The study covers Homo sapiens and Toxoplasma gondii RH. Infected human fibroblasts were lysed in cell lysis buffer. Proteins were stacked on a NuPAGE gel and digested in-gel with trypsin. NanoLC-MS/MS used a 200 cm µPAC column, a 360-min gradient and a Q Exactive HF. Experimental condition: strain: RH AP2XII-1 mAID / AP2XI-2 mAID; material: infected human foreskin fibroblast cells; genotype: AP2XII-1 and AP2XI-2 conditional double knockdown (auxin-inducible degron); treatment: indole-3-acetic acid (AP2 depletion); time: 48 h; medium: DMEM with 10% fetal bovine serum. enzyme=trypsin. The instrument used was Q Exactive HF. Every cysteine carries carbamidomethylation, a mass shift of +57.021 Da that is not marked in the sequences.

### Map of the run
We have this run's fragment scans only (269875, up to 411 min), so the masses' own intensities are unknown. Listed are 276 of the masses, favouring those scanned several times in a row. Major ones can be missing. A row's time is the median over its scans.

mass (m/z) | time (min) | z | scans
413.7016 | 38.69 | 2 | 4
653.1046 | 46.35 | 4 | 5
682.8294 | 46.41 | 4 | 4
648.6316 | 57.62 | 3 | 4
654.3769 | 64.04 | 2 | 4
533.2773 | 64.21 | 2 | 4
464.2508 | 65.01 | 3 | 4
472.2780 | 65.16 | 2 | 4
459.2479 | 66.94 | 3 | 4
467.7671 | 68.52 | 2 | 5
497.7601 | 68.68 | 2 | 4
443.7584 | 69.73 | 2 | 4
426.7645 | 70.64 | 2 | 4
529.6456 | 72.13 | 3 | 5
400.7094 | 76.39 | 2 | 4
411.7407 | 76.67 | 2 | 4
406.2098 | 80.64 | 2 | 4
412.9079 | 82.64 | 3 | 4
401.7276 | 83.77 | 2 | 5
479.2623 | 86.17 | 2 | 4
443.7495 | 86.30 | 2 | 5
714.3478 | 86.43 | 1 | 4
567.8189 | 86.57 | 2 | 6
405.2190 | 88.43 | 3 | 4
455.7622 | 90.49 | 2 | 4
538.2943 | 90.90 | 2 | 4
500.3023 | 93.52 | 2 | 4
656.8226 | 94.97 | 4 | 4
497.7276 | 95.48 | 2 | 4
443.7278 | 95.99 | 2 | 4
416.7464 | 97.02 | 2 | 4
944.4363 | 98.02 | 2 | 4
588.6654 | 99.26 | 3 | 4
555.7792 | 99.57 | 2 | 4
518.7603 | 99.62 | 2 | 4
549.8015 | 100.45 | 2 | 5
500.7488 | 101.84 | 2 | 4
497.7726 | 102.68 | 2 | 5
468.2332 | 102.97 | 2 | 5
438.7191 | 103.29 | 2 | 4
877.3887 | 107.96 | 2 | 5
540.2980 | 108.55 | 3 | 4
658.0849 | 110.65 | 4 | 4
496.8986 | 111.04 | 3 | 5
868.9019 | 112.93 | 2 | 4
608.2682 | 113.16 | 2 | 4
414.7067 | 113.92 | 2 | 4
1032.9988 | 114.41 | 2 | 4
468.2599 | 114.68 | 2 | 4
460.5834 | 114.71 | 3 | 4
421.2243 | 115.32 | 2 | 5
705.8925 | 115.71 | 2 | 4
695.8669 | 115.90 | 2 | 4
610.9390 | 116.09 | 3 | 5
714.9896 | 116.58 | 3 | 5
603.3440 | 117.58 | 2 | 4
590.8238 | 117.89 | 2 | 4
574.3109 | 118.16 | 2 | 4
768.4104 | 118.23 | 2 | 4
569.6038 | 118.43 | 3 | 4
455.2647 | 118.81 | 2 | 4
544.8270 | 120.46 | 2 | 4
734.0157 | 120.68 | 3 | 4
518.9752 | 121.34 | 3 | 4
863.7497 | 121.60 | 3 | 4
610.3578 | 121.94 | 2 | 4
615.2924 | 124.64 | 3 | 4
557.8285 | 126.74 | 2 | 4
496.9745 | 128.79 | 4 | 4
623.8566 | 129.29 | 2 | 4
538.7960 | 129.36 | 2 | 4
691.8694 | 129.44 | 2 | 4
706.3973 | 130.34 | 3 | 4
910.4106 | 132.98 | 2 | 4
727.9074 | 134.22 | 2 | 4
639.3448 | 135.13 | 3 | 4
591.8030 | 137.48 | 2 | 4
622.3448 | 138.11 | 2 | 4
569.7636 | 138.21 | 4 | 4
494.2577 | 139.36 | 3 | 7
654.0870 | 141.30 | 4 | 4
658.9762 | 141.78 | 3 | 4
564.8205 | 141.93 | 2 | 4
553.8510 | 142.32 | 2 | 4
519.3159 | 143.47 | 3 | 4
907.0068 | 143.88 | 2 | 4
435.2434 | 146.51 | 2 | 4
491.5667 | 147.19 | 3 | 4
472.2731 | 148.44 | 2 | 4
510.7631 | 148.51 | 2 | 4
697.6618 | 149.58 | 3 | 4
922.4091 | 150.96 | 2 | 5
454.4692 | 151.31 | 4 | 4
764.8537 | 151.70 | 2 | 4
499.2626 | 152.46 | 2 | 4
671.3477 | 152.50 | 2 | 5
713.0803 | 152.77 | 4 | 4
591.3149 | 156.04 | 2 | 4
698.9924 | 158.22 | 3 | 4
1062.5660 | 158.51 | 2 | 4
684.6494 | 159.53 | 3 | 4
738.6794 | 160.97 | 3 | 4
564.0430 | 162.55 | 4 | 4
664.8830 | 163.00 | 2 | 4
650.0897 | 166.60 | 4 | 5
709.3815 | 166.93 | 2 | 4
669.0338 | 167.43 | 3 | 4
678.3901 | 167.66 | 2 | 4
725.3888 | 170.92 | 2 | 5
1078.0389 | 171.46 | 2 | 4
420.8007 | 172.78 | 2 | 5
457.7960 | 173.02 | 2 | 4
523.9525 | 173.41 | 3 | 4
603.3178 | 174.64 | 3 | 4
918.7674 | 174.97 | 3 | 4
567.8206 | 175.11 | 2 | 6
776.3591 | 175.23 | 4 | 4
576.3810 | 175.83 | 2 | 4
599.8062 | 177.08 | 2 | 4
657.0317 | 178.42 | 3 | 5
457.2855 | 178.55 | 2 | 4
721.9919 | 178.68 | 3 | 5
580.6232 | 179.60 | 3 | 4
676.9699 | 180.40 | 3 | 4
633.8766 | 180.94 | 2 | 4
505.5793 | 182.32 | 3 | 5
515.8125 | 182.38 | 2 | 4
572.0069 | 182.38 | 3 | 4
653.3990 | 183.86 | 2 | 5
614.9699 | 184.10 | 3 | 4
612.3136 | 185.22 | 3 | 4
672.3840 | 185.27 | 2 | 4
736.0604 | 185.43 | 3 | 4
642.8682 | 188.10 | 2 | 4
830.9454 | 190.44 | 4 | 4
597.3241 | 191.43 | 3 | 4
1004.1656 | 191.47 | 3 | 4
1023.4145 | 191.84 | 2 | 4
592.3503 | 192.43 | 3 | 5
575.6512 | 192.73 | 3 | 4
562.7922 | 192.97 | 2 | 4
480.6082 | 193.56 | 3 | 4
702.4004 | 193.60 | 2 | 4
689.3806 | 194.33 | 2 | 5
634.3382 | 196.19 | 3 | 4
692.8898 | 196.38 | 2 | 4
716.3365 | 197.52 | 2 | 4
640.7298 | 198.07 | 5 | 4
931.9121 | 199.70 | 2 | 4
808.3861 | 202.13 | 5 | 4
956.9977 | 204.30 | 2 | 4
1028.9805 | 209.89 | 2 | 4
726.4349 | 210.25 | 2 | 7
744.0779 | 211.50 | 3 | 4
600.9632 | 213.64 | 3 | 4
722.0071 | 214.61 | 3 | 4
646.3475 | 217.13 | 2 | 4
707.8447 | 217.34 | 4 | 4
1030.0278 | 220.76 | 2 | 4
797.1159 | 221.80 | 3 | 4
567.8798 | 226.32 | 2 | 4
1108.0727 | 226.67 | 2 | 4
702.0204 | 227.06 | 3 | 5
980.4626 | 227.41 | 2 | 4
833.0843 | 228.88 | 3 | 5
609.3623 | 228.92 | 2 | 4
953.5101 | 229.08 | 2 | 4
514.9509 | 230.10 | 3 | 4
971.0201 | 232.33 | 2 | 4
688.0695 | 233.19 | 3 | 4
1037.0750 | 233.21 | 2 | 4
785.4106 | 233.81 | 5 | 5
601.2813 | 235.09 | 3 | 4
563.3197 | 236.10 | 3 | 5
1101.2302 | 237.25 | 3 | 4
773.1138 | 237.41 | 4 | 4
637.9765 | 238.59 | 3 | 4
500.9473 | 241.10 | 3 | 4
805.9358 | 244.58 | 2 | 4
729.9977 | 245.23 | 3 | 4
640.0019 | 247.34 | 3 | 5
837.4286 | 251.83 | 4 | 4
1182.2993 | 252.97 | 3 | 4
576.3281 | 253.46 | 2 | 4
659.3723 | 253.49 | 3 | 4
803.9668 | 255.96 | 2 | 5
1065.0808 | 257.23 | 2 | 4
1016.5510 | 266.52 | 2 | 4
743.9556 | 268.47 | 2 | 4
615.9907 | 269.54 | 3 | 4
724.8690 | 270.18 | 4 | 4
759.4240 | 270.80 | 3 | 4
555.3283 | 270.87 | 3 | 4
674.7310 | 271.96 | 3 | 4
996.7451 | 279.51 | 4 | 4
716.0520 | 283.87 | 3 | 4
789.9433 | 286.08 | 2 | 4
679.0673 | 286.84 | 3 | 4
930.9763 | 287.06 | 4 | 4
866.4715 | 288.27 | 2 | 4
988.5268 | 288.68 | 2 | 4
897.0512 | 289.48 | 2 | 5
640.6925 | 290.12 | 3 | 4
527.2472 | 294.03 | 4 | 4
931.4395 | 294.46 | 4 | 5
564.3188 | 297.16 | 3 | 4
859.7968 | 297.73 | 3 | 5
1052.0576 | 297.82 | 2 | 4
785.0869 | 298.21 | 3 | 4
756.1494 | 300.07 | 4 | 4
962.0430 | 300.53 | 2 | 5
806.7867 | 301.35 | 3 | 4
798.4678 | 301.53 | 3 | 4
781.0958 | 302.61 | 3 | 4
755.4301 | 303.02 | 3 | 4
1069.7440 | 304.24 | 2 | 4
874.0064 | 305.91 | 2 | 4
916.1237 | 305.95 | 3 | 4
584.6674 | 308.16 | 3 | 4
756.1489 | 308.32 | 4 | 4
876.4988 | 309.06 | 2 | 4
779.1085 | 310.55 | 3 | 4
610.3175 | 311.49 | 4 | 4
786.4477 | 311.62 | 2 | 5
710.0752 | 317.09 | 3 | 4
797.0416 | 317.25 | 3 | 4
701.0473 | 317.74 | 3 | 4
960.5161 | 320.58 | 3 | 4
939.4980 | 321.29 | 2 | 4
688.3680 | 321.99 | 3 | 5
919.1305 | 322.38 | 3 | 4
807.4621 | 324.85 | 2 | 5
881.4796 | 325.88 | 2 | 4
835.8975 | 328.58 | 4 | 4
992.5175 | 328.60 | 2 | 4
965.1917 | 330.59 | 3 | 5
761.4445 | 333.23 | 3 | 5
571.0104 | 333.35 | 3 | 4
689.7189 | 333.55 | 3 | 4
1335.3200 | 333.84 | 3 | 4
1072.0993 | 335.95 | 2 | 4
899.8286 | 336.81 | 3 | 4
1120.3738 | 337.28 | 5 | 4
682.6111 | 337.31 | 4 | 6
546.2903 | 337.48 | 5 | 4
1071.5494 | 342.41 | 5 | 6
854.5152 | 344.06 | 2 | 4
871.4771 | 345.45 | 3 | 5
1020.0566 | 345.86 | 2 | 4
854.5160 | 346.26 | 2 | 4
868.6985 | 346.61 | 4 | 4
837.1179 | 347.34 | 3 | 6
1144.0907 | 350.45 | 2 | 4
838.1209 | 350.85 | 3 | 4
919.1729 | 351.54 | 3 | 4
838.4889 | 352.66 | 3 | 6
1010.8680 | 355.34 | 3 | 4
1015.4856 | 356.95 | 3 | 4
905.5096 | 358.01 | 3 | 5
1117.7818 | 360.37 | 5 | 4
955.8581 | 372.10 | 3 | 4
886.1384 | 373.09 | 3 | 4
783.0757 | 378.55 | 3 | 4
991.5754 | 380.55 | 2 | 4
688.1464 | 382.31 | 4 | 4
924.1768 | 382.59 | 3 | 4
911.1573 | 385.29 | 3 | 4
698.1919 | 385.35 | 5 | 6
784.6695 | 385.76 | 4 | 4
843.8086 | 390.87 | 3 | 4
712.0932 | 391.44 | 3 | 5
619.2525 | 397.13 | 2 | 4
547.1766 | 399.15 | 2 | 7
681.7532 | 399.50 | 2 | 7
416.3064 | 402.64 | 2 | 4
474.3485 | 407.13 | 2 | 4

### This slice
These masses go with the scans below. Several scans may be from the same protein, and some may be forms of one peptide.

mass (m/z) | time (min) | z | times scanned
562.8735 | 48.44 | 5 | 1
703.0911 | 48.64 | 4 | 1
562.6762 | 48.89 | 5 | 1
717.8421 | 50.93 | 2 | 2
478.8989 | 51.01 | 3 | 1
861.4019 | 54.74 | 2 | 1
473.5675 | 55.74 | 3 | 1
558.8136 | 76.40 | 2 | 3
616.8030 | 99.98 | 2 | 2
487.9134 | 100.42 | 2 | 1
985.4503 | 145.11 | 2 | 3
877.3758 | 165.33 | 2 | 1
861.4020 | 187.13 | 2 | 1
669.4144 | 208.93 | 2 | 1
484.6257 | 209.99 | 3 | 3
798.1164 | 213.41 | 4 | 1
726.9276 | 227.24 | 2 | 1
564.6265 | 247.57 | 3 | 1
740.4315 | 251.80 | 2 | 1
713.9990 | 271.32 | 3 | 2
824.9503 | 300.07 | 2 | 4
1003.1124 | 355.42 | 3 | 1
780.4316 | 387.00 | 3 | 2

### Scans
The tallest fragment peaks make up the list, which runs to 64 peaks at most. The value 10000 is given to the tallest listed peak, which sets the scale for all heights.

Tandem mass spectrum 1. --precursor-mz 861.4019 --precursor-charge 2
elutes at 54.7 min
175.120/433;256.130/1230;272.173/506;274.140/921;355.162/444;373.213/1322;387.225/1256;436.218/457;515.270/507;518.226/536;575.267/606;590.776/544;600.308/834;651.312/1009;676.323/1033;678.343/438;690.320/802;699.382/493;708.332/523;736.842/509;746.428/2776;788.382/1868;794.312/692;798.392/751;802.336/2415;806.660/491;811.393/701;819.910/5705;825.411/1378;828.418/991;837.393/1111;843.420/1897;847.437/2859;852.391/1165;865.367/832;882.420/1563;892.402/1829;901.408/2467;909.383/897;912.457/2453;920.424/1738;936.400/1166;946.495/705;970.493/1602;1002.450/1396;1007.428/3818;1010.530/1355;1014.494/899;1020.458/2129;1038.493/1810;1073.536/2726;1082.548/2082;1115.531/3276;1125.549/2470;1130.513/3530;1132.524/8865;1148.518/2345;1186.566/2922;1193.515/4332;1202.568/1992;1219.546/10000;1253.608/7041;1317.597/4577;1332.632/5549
Fragment matches: y8 = 802.336 | y9 +V = 901.408 | y10 +I = 1014.494 | y11 +T = 1115.531 | y12 +A = 1186.566 | b7 = 708.332 | y3-NH3 = 274.140 | y13-NH3 = 1332.632 | b4-H2O = 355.162 | b5-H2O = 518.226 | b7-H2O = 690.320 | precursor-H2O^2 = 852.391
Interpretation: (+26)-TSGTYATIVGHSDDGSK
Assignment confidence: 35%

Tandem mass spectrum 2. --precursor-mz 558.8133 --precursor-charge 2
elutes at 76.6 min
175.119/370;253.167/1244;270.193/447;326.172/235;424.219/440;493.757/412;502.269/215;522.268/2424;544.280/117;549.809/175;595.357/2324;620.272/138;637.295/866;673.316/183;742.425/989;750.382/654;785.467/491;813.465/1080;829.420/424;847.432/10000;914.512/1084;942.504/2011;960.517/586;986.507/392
Fragment matches: y1 +R = 175.119 | y4 +FAE = 522.268 | y5 +D = 637.295 | y6 +L = 750.382 | y7 +P = 847.432 | y7^2 = 424.219 | y8^2 +R = 502.269 | b2 +LR = 270.193 | b5 +PLD = 595.357 | b6 +F = 742.425 | b7 +A = 813.465 | b8 +E = 942.504 | y5-NH3 = 620.272 | y7-H2O = 829.420 | y8-NH3 = 986.507 | y8-NH3^2 = 493.757 | b2-NH3 = 253.167 | a7 = 785.467 | a8 = 914.512 | precursor-H2O^2 = 549.809 | int. PLD = 326.172 | int. PLDFA = 544.280 | int. PLDFAE = 673.316
Interpretation: LRPLDFAER
Assignment confidence: 99%

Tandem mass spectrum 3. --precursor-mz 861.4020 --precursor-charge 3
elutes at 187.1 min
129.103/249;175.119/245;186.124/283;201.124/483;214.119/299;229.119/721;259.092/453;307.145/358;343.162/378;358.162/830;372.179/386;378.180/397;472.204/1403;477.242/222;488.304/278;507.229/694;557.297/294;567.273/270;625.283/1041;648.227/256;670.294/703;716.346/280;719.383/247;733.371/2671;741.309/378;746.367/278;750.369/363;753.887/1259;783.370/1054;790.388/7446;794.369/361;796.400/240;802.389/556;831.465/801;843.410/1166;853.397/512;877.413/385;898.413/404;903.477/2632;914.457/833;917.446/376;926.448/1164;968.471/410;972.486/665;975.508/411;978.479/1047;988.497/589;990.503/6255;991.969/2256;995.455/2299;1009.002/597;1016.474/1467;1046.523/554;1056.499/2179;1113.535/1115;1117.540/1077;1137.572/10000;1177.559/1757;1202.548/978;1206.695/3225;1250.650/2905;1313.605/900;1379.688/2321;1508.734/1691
Fragment matches: y2 +CK = 307.145 | y3 +A = 378.180 | y4 +E = 507.229 | y5 +Y = 670.294 | y6 +L = 783.370 | y7 +D = 898.413 | y8 +P = 995.455 | y12^2 = 753.887 | y15^2 +TED = 926.448 | y16^2 +M = 991.969 | y17^2 +E = 1056.499 | y19^2 +EL = 1177.559 | b2 +VE = 229.119 | b3 +E = 358.162 | b13^2 = 794.369 | y1-H2O = 129.103 | y13-H2O^2 = 802.389 | y15-H2O^2 = 917.446 | a2 = 201.124 | int. EEL = 372.179
Interpretation: VEELEMTEDIRLEPDLYEACK
Assignment confidence: 90%

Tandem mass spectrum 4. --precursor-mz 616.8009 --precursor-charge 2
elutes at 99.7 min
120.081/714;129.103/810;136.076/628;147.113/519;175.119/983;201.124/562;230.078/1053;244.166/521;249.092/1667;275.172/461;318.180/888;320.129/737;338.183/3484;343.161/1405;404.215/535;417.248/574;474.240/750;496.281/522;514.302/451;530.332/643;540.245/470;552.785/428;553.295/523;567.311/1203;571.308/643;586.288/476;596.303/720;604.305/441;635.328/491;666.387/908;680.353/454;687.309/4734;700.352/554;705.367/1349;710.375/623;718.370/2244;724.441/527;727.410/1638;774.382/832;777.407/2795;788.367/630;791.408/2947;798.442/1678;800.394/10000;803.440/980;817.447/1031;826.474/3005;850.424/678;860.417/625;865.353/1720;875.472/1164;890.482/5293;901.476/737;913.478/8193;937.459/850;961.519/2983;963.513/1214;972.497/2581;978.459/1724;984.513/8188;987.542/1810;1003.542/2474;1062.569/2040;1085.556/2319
Fragment matches: y1 +R = 175.119 | y2 +Y = 338.183 | y4 +SD = 540.245 | y5 +F = 687.309 | y6 +I = 800.394 | y7 +I = 913.478 | y8 +A = 984.513 | y9 +T = 1085.556 | b2 +M(ox)T = 249.092 | b3 +A = 320.129 | F immonium = 120.081 | Y immonium = 136.076
Interpretation: M(ox)TAIIFSDYR
Assignment confidence: 90%

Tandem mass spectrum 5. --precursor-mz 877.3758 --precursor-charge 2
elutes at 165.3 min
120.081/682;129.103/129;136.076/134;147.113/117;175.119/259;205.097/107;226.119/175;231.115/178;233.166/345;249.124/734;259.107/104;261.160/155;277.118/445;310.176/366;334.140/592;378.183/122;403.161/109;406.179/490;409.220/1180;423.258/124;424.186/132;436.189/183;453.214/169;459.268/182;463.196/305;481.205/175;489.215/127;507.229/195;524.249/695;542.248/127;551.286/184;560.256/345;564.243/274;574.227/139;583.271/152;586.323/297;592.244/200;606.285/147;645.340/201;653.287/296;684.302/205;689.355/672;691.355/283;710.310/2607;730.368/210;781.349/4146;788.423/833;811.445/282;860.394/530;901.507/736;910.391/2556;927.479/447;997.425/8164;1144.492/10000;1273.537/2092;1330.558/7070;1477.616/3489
Fragment matches: y1 +R = 175.119 | y3 +SF = 409.220 | y4 +D = 524.249 | y5 +E = 653.287 | y6 +G = 710.310 | y7 +A = 781.349 | y8 +E = 910.391 | y9 +S = 997.425 | y10 +F = 1144.492 | y11 +E = 1273.537 | y12 +G = 1330.558 | y13 +F = 1477.616 | b2 +EF = 277.118 | b3 +F = 424.186 | b4 +G = 481.205 | y10-NH3^2 = 564.243 | b2-H2O = 259.107 | b3-H2O = 406.179 | b4-H2O = 463.196 | b5-H2O = 592.244 | a2 = 249.124 | a4 = 453.214 | int. FG = 205.097 | int. FGE = 334.140 | F immonium = 120.081
Interpretation: EFFGEFSEAGEDSFR
Assignment confidence: 99%

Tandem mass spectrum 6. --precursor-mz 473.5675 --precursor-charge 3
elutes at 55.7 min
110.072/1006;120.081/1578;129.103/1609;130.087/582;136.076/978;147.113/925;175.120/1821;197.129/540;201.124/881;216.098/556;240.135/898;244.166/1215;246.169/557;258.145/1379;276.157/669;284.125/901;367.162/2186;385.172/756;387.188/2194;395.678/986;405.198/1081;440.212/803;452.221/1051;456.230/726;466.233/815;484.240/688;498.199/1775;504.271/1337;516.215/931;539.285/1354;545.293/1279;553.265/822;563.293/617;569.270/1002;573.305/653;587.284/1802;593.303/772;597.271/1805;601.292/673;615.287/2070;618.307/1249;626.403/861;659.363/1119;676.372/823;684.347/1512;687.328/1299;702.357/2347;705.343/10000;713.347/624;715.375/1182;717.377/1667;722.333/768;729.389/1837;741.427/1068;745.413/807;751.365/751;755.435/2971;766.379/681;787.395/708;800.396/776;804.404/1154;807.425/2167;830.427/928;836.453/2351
Fragment matches: y1 +K = 147.113 | y2 +E = 276.157 | y3 +E = 405.198 | y4 +V = 504.271 | y5 +N = 618.307 | y6 +S = 705.343 | y7 +V = 804.404 | b5 = 516.215 | b6 +V = 615.287 | y1-H2O = 129.103 | y1-NH3 = 130.087 | y2-H2O = 258.145 | y3-H2O = 387.188 | y5-NH3 = 601.292 | y6-H2O = 687.328 | y7-NH3 = 787.395 | y11-NH3^2 = 587.284 | b5-H2O = 498.199 | b6-H2O = 597.271 | int. PEG = 284.125 | int. PEGT = 385.172 | int. PEGTV = 484.240
Interpretation: MPEGTVVSNVEEK
Assignment confidence: 99%

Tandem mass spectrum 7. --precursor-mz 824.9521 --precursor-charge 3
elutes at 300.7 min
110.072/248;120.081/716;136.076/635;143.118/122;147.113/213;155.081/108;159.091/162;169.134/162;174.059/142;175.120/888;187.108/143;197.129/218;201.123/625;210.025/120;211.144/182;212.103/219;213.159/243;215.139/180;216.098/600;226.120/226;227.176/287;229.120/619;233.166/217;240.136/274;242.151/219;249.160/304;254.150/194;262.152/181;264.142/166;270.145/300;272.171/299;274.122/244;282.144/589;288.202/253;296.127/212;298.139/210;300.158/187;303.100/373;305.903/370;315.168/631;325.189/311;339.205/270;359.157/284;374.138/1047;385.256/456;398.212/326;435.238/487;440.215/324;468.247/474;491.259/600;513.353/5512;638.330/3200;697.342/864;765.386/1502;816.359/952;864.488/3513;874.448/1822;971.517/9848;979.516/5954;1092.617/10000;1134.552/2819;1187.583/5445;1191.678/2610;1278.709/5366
Fragment matches: no ion series assigned
Interpretation: no peptide assigned
A peptide near this m/z would explain some peaks: EVAASVLDLLFTQSR/2 at m/z 824.95, with y1 = 175.120 | b2 = 229.120 | y2 = 262.152 | b3 = 300.158 | y4 = 491.259 | y5 = 638.330 | y7 = 864.488 | y8 = 979.516 | y10 = 1191.678 | y11 = 1278.709

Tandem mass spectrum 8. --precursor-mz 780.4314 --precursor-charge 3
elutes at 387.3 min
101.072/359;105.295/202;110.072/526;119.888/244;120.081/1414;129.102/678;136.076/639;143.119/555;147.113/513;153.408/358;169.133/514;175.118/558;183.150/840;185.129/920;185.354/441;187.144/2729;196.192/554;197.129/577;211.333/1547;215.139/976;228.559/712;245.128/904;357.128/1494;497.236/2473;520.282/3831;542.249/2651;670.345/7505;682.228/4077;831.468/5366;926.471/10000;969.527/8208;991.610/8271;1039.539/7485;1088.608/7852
Fragment matches: y1 +K = 147.113 | y6 = 670.345 | y9 +SVL = 969.527 | b10 = 1039.539 | y1-H2O = 129.102 | H immonium = 110.072 | F immonium = 120.081
Interpretation: TPM(ox)PPISSVLLAFSVLGELHSK
Assignment confidence: 60%

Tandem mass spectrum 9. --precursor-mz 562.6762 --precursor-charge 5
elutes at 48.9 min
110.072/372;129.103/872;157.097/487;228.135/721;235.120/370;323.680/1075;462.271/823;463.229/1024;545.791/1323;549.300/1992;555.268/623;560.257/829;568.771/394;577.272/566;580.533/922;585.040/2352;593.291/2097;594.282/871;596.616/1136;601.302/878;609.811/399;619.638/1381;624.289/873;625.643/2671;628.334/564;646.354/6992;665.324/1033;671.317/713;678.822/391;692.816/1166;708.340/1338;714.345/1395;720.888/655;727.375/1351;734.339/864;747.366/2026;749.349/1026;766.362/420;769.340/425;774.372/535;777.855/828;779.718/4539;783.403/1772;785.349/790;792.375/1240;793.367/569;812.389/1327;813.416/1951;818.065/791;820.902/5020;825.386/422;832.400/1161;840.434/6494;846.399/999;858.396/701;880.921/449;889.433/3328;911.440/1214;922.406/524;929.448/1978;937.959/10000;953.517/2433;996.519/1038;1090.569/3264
Fragment matches: y4 = 462.271 | y5 +S = 549.300 | y6 +P = 646.354 | y6^2 = 323.680 | y7 +H = 783.403 | y8 +G = 840.434 | y9 +I = 953.517 | y10 +H = 1090.569 | y10^2 = 545.791 | y16^2 = 820.902 | y17^2 +H = 889.433 | y17^3 = 593.291 | y18^2 +P = 937.959 | y18^3 = 625.643 | y20^3 +EH = 714.345 | y21^3 +V = 747.366 | y22^3 +P = 779.718 | b2 +GV = 157.097 | b3 +A = 228.135 | y6-H2O = 628.334 | y11-NH3^2 = 601.302 | y16-NH3^2 = 812.389 | y17-NH3^2 = 880.921 | y18-NH3^2 = 929.448 | a2 = 129.103 | int. HP = 235.120 | int. PVEH = 463.229 | H immonium = 110.072
Interpretation: GVAMNPVEHPHGGGNHQHIGHPSTVSR
Assignment confidence: 99%

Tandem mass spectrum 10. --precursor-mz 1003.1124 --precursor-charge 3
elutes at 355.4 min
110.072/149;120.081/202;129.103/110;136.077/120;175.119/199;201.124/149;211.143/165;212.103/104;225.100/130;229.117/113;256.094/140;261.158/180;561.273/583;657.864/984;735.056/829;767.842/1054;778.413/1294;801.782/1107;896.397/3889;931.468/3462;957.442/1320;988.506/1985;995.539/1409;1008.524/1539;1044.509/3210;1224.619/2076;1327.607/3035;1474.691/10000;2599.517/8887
Fragment matches: y1 +R = 175.119 | y5 = 561.273 | y8 +GFM = 896.397 | y13 = 1327.607 | y14 +F = 1474.691 | b3-H2O = 256.094 | H immonium = 110.072 | F immonium = 120.081
Interpretation: EGSGGGGGM(ox)DDIFSHIFGGGLFGFMGNQSR
Assignment confidence: 60%

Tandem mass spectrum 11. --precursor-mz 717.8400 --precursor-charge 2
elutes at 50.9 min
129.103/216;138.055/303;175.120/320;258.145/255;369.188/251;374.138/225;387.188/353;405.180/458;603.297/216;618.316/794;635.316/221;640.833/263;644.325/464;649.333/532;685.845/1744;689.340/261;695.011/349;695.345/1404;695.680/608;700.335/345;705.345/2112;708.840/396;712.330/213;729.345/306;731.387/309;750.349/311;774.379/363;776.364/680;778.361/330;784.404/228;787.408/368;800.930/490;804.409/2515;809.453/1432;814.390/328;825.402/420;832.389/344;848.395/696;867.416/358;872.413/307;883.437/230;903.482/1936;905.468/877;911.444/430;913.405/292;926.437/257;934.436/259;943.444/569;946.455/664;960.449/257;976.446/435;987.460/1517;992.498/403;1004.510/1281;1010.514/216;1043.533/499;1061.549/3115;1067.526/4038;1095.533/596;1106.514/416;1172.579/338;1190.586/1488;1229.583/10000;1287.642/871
Relative to scan 6, the neutral mass is about 15.98 Da heavier. Shared peaks include that scan's y5, y6 and y7.
Fragment matches: y5 = 618.316 | y6 +S = 705.345 | y7 +V = 804.409 | y8 +V = 903.482 | y10 +GT = 1061.549 | y11 +E = 1190.586 | y12 +P = 1287.642 | y12^2 = 644.325 | b3 +M(ox)PE = 374.138 | y1-H2O = 129.103 | y2-H2O = 258.145 | y3-H2O = 387.188 | y10-H2O = 1043.533 | y11-H2O = 1172.579 | y12-H2O^2 = 635.316 | b7-H2O = 712.330 | b9-CH4SO = 867.416 | b9-H2O = 913.405 | b11-CH4SO = 1095.533 | precursor-CH4SO^2 = 685.845 | precursor-H2O^2 = 708.840
Interpretation: M(ox)PEGTVVSNVEEK
Assignment confidence: 90%

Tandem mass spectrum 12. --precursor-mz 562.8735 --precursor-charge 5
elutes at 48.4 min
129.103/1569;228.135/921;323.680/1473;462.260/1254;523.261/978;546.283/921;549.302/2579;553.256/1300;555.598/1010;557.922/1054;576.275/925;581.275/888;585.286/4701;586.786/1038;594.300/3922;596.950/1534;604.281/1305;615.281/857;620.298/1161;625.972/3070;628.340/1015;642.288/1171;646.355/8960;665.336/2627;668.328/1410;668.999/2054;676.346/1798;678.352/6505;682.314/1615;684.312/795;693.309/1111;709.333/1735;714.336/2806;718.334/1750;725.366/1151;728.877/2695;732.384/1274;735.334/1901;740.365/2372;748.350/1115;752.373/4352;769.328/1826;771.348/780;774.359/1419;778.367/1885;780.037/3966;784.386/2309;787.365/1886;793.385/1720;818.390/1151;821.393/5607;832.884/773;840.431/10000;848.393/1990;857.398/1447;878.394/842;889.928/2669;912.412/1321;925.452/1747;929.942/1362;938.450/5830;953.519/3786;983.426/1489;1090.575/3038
Relative to scan 9, the neutral mass is about 0.99 Da heavier. Shared peaks include scan 9's b3, y5, y6, y6^2, y8, y9 and y10. Shifted by that mass, divided by the ion's charge: that scan's y16^2 to 821.393, y17^2 to 889.928, y18^2 to 938.450, y18^3 to 625.972, y22^3 to 780.037.
Fragment matches: y5 = 549.302 | y6 +P = 646.355 | y6^2 = 323.680 | y8 +GH = 840.431 | y9 +I = 953.519 | y10 +H = 1090.575 | y12^2 +HQ = 678.352 | y16^2 = 821.393 | y17^2 +H = 889.928 | y18^2 +P = 938.450 | y18^3 = 625.972 | y22^3 = 780.037 | b3 +GVA = 228.135 | b11^2 = 585.286 | y6-H2O = 628.340 | y18-NH3^2 = 929.942 | b11-H2O^2 = 576.275 | a2 = 129.103
Interpretation: GVAMNPVEHPHGGGN(deam)HQHIGHPSTVSR
Assignment confidence: 85%

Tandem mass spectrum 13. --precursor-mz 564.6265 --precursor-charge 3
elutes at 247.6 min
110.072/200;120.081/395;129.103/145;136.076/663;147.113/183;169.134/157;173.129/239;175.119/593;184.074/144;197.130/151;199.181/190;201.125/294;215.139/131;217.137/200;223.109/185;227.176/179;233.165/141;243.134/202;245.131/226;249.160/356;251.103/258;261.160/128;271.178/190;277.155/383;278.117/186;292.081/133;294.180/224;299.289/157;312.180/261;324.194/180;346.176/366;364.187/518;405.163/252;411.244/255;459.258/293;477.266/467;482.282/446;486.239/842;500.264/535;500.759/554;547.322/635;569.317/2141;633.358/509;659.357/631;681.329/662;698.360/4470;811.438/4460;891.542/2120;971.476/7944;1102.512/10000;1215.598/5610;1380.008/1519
Fragment matches: y1 +R = 175.119 | y2 +H = 312.180 | y3 +V = 411.244 | y4 +A = 482.282 | y5 +S = 569.317 | y6 +E = 698.360 | y7 +L = 811.438 | y8 +C = 971.476 | y8^2 = 486.239 | y9 +M = 1102.512 | y10 +L = 1215.598 | b2 +LS = 201.125 | b3 +Y = 364.187 | b4 +L = 477.266 | y6-NH3 = 681.329 | b3-H2O = 346.176 | b4-H2O = 459.258 | a2 = 173.129 | int. LL-CO = 199.181 | int. LE-CO = 215.139 | int. LM-CO = 217.137 | int. SY-CO = 223.109 | int. LL = 227.176 | int. LE = 243.134 | int. LM = 245.131 | int. YL-CO = 249.160 | int. SY = 251.103 | int. YL = 277.155 | int. LMC = 405.163 | H immonium = 110.072 | Y immonium = 136.076
Interpretation: LSYLLMCLESAVHR
Assignment confidence: 99%

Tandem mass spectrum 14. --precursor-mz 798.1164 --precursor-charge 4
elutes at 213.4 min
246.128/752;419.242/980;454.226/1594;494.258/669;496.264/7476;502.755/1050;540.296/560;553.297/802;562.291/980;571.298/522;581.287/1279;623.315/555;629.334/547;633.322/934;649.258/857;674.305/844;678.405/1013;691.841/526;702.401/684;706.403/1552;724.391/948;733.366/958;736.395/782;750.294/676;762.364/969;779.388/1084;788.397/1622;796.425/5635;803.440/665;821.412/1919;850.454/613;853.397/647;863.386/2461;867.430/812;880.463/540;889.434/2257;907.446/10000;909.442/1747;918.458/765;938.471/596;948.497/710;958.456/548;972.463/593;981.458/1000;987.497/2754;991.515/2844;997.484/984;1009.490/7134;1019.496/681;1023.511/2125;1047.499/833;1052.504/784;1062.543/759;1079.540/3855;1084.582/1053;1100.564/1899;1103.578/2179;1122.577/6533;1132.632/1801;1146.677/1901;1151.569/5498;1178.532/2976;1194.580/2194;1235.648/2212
Fragment matches: no ion series assigned
Interpretation: unknown

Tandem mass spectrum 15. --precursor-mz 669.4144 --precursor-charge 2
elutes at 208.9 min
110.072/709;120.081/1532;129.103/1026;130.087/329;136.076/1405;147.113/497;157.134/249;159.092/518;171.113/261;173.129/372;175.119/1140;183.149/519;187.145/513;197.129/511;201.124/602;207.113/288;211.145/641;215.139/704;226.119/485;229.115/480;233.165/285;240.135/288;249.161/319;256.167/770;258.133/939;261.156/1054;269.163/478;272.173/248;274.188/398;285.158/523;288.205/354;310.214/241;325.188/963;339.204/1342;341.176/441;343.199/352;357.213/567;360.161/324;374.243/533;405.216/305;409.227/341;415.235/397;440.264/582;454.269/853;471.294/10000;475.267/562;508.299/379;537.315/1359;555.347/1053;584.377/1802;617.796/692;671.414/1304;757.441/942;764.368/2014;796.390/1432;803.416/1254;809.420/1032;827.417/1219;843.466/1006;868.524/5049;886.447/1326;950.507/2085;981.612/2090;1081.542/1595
Fragment matches: y1 +K = 147.113 | y2 +N = 261.156 | y3 +L = 374.243 | y4 +P = 471.294 | y5 +L = 584.377 | y8 +GNI = 868.524 | y9 +I = 981.612 | b3 +AAL = 256.167 | b4 +T = 357.213 | y1-H2O = 129.103 | y1-NH3 = 130.087 | y4-NH3 = 454.269 | b4-H2O = 339.204 | int. IGN = 285.158 | int. PLN = 325.188
Interpretation: AALTIGNILPLNK
Assignment confidence: 99%

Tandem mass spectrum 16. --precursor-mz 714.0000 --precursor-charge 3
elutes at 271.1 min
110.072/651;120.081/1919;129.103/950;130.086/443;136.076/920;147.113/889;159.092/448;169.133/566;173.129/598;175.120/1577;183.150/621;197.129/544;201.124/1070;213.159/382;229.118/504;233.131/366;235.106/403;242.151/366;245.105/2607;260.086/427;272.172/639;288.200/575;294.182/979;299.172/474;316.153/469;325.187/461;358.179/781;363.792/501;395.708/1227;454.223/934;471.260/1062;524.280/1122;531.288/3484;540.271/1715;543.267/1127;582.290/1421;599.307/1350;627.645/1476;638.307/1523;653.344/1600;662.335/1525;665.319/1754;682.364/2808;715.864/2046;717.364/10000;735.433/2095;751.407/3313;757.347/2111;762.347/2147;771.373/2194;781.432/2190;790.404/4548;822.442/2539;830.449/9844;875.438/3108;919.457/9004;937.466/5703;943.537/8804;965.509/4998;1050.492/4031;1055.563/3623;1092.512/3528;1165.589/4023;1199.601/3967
Fragment matches: y1 +K = 147.113 | y4 +YTE = 540.271 | y5 +L = 653.344 | y6 +H = 790.404 | y6^2 = 395.708 | y7 +E = 919.457 | y8 +M = 1050.492 | y9^2 +L = 582.290 | b3 +SGD = 260.086 | y1-H2O = 129.103 | y1-NH3 = 130.086 | H immonium = 110.072 | Y immonium = 136.076
Interpretation: SGDPM(ox)ILSCLMEHLYTEK
Assignment confidence: 90%
Likely also present: TSTVDLPIENQLLWQIDR/3 at m/z 714.38, with y1 = 175.120 | y4 = 531.288 | y5 = 717.364 | y6 = 830.449 | y7 = 943.537

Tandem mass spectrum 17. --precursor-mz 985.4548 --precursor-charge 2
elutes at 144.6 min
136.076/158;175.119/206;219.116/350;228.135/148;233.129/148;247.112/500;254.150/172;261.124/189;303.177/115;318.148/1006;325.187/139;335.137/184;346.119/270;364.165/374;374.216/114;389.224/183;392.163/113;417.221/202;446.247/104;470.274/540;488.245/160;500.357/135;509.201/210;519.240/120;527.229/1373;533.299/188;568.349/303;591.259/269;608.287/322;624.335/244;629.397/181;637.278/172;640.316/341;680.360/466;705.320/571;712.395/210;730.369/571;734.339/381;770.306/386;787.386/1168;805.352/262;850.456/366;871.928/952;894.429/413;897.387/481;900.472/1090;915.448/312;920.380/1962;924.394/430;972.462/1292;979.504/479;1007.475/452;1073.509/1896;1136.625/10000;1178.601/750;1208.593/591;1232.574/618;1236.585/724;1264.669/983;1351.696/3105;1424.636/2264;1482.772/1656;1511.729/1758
Fragment matches: y3 +CGK = 364.165 | y4 +Y = 527.229 | y5 +I = 640.316 | y6 +F = 787.386 | y7 +Q = 915.448 | y8 +G = 972.462 | y9 +T = 1073.509 | y10 +Y = 1236.585 | y12 +GM = 1424.636 | b2 +M(ox)V = 247.112 | b3 +A = 318.148 | b4 +V = 417.221 | b8 = 897.387 | b3-CH4SO = 254.150 | a2 = 219.116 | a4 = 389.224 | Y immonium = 136.076
Interpretation: M(ox)VAVEGMYTGQFIYCGK
Assignment confidence: 90%

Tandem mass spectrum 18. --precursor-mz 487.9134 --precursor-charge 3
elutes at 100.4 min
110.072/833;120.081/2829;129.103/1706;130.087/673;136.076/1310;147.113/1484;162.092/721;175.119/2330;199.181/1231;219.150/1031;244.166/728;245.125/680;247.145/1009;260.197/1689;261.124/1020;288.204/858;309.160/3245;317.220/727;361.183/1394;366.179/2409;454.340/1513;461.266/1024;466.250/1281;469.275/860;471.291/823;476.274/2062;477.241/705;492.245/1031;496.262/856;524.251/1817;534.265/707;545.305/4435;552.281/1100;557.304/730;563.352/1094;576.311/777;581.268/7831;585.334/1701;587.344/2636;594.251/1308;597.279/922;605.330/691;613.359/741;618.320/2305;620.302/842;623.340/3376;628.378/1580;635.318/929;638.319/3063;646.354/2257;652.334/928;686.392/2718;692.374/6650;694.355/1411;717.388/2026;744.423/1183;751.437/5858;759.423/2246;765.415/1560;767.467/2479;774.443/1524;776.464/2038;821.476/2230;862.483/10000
Fragment matches: y1 +K = 147.113 | y2 +L = 260.197 | y4 +TD = 476.274 | y5 +F = 623.340 | b3 +DLH = 366.179 | b5 +VS = 552.281 | y1-H2O = 129.103 | y1-NH3 = 130.087 | y5-H2O = 605.330 | b5-H2O = 534.265 | b6-H2O = 635.318 | H immonium = 110.072 | F immonium = 120.081
Interpretation: DLHVSTGEFTDLK
Assignment confidence: 95%
Likely also present: KLVIPSELGYGER/3 at m/z 487.61, with y1 = 175.119 | y3 = 361.183 | b4 = 454.340 | y4 = 524.251 | y5 = 581.268 | y6 = 694.355 | b7 = 767.467

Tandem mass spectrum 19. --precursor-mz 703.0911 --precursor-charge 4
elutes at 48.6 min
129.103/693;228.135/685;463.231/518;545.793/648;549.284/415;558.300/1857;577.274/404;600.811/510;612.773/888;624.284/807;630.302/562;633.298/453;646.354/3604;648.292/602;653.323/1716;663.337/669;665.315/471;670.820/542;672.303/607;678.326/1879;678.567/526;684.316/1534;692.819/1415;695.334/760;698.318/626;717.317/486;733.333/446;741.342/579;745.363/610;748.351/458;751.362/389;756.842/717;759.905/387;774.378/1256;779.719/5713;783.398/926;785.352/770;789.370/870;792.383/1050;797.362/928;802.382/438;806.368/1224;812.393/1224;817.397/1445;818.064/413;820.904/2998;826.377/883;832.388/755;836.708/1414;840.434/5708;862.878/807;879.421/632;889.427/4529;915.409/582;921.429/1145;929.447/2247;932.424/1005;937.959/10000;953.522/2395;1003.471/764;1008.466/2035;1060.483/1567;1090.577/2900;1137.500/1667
Same neutral mass as scan 9, at another charge and at about the same time. The peaks in common include that scan's y8, y9, y10, y10^2, y16^2, y17^2, y18^2 and y22^3.
Fragment matches: y6 = 646.354 | y8 +GH = 840.434 | y9 +I = 953.522 | y10 +H = 1090.577 | y10^2 = 545.793 | y16^2 = 820.904 | y17^2 +H = 889.427 | y18^2 +P = 937.959 | y22^3 = 779.719 | b3 +GVA = 228.135 | b14^2 = 670.820 | y11-H2O^2 = 600.811 | y16-NH3^2 = 812.393 | y18-NH3^2 = 929.447 | b13-H2O^2 = 633.298 | a2 = 129.103 | int. PVEH = 463.231
Interpretation: GVAMNPVEHPHGGGNHQHIGHPSTVSR
Assignment confidence: 90%

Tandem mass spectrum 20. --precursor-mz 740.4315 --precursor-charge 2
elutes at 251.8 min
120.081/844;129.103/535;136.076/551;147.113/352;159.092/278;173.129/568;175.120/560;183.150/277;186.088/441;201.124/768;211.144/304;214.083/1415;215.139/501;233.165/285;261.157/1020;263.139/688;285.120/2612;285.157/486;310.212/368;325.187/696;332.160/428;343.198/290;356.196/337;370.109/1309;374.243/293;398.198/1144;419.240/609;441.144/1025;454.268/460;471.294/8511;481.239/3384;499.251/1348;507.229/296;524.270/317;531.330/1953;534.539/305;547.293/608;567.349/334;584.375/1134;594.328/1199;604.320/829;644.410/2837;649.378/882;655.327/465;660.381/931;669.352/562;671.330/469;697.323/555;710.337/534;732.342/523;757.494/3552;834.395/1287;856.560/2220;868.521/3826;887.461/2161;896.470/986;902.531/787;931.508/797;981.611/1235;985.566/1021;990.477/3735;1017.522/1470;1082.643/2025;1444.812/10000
Compared with scan 15, this peptide measures about 142.03 Da heavier. Shared peaks include that scan's y1, y2, y3, y4, y5, y8 and y9. Moved by the same mass: scan 15's b3 to 398.198 (b4 here), b4 to 499.251 (b5 here).
Fragment matches: y1 +K = 147.113 | y2 +N = 261.157 | y3 +L = 374.243 | y4 +P = 471.294 | y5 +L = 584.375 | y8 +GNI = 868.521 | y9 +I = 981.611 | y10 +T = 1082.643 | b2 +(fo)-NA = 214.083 | b3 +A = 285.120 | b4 +L = 398.198 | b5 +T = 499.251 | b7 +IG = 669.352 | b9 +NI = 896.470 | y1-H2O = 129.103 | y4-NH3 = 454.268 | y5-NH3 = 567.349 | b5-H2O = 481.239 | b6-H2O = 594.328 | a2 = 186.088 | int. IGN = 285.157 | int. PLN = 325.187
Interpretation: (fo)-NAALTIGNILPLNK
Assignment confidence: 90%

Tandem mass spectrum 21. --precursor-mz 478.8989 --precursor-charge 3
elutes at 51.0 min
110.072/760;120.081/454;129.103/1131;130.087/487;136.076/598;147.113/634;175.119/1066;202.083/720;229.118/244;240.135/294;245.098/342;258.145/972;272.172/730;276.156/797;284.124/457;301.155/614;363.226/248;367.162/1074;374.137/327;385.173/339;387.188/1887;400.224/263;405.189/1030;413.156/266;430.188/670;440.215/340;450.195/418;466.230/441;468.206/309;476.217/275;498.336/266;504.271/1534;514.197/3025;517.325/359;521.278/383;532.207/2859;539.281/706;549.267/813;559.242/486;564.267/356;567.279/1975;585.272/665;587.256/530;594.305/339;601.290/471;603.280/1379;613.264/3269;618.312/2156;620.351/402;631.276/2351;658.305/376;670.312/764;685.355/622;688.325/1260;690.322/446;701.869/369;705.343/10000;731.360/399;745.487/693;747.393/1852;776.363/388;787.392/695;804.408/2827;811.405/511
Same neutral mass as scan 11, at another charge and at about the same time. The peaks in common include that scan's b3, y5, y6 and y7.
Fragment matches: y1 +K = 147.113 | y2 +E = 276.156 | y4 +VE = 504.271 | y5 +N = 618.312 | y6 +S = 705.343 | y7 +V = 804.408 | b2 +M(ox)P = 245.098 | b3 +E = 374.137 | b5 +GT = 532.207 | b6 +V = 631.276 | y1-H2O = 129.103 | y1-NH3 = 130.087 | y2-H2O = 258.145 | y3-H2O = 387.188 | y5-NH3 = 601.290 | y6-NH3 = 688.325 | y7-NH3 = 787.392 | b4-CH4SO = 367.162 | b4-H2O = 413.156 | b5-CH4SO = 468.206 | b5-H2O = 514.197 | b6-CH4SO = 567.279 | b6-H2O = 613.264 | a6 = 603.280 | int. SN = 202.083 | int. VE = 229.118 | int. PEG = 284.124 | int. PEGT = 385.173
Interpretation: M(ox)PEGTVVSNVEEK
Assignment confidence: 99%

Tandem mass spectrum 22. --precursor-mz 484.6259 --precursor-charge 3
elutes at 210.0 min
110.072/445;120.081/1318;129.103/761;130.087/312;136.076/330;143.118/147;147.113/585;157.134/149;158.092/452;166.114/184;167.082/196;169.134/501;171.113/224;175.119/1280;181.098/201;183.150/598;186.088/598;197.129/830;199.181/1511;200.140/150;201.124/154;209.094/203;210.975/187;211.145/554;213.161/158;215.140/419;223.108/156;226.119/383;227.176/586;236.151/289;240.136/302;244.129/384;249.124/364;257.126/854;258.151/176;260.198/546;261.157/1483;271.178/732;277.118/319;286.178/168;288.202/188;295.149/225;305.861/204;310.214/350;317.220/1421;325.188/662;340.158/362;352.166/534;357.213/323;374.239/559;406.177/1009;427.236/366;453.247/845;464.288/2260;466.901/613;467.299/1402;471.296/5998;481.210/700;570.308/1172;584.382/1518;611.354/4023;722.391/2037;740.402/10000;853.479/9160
Against scan 20, this peptide measures about 27.99 Da lighter. Recurring here: that scan's y1, y2, y3, y4 and y5. Shifted by that mass: that scan's b2 to 186.088, b3 to 257.126.
Fragment matches: y1 +K = 147.113 | y2 +N = 261.157 | y3 +L = 374.239 | y4 +P = 471.296 | y4^2 = 236.151 | y5 +L = 584.382 | b2 +NA = 186.088 | b3 +A = 257.126 | y1-H2O = 129.103 | y1-NH3 = 130.087 | y2-NH3 = 244.129 | y3-NH3 = 357.213 | b5-H2O = 453.247 | a2 = 158.092 | int. ALT = 286.178 | int. PLN = 325.188
Interpretation: NAALTIGNILPLNK
Assignment confidence: 99%
Likely also present: ILEFFGLK/2 at m/z 483.79, with b2 = 227.176 | y2 = 260.198 | y3 = 317.220 | y4 = 464.288 | y5 = 611.354 | y6 = 740.402 | y7 = 853.479

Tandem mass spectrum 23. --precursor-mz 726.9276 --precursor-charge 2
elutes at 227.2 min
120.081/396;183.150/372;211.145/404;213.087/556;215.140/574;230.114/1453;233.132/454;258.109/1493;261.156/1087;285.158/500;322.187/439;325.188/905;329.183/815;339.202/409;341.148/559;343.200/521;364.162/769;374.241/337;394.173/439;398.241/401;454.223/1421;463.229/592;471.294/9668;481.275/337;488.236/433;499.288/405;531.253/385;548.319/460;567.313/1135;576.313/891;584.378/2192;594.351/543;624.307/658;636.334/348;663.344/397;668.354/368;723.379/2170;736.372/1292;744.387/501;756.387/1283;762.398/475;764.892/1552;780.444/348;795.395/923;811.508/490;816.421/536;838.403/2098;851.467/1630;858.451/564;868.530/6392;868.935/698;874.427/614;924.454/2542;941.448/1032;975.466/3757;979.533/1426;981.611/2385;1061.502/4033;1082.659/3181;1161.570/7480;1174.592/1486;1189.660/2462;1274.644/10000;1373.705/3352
Compared with scan 22, the neutral mass is about 0.98 Da heavier. Recurring here: that scan's y2, y3, y4 and y5. Shifted by that mass: scan 22's b3 to 258.109.
Fragment matches: y2 +NK = 261.156 | y3 +L = 374.241 | y4 +P = 471.294 | y5 +L = 584.378 | y7 +NI = 811.508 | y8 +G = 868.530 | y9 +I = 981.611 | y10 +T = 1082.659 | b3 +N(deam)AA = 258.109 | b8 = 756.387 | b6-H2O = 567.313 | b9-H2O = 851.467 | a3 = 230.114 | int. IGN = 285.158 | int. PLN = 325.188 | int. IGNI = 398.241
Interpretation: N(deam)AALTIGNILPLNK
Assignment confidence: 99%

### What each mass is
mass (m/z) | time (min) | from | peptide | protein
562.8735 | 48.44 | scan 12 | GVAMNPVEHPHGGGN(deam)HQHIGHPSTVSR | 60S ribosomal protein L8, putative (B9PU56)
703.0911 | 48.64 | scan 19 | GVAMNPVEHPHGGGNHQHIGHPSTVSR | 60S ribosomal protein L8, putative (B9PU56)
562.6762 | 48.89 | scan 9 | GVAMNPVEHPHGGGNHQHIGHPSTVSR | 60S ribosomal protein L8, putative (B9PU56)
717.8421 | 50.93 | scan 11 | M(ox)PEGTVVSNVEEK | 60S ribosomal protein L8, putative (B9PU56)
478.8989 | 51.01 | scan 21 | M(ox)PEGTVVSNVEEK | 60S ribosomal protein L8, putative (B9PU56)
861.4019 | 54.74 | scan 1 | (+26)-TSGTYATIVGHSDDGSK (only a guess) | 60S ribosomal protein L8, putative (B9PU56), if the peptide is right
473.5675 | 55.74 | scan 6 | MPEGTVVSNVEEK | 60S ribosomal protein L8, putative (B9PU56)
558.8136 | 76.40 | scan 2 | LRPLDFAER | 60S ribosomal protein L8, putative (B9PU56)
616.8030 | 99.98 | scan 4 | M(ox)TAIIFSDYR | GLG1
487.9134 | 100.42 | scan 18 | DLHVSTGEFTDLK | ZW10
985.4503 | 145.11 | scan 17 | M(ox)VAVEGMYTGQFIYCGK | 60S ribosomal protein L8, putative (B9PU56)
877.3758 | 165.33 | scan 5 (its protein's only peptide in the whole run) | EFFGEFSEAGEDSFR | Putative transmembrane protein (B6KRX6) (rests on one peptide)
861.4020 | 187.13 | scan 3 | VEELEMTEDIRLEPDLYEACK | GLG1
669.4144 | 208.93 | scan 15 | AALTIGNILPLNK | 60S ribosomal protein L8, putative (B9PU56)
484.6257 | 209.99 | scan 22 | NAALTIGNILPLNK | 60S ribosomal protein L8, putative (B9PU56)
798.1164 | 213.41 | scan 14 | unknown | -
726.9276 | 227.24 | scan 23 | N(deam)AALTIGNILPLNK | 60S ribosomal protein L8, putative (B9PU56)
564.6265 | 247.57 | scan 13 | LSYLLMCLESAVHR | GLG1
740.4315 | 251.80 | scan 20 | (fo)-NAALTIGNILPLNK | 60S ribosomal protein L8, putative (B9PU56)
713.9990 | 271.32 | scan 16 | SGDPM(ox)ILSCLMEHLYTEK | GLG1
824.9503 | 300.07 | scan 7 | unknown | -
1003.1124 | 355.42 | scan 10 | EGSGGGGGM(ox)DDIFSHIFGGGLFGFMGNQSR (uncertain) | DNAJA2, if the peptide is right
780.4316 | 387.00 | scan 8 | TPM(ox)PPISSVLLAFSVLGELHSK (uncertain) | ZW10, if the peptide is right

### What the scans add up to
- Scans 2, 6, 9, 11, 12, 15, 17, 19, 20, 21, 22 and 23: 6 peptides of 60S ribosomal protein L8, putative (BN1205_045200, B9PU56, Toxoplasma gondii). These scans cover residues 29-37, 76-119 and 201-227 of its 260 residues. Scan 1 may belong here too.
- Scans 3, 4, 13 and 16: 4 peptides of Golgi apparatus protein 1 (GLG1, Q92896, Homo sapiens). These scans cover residues 223-232, 398-411, 520-537 and 807-827 of its 1179 residues.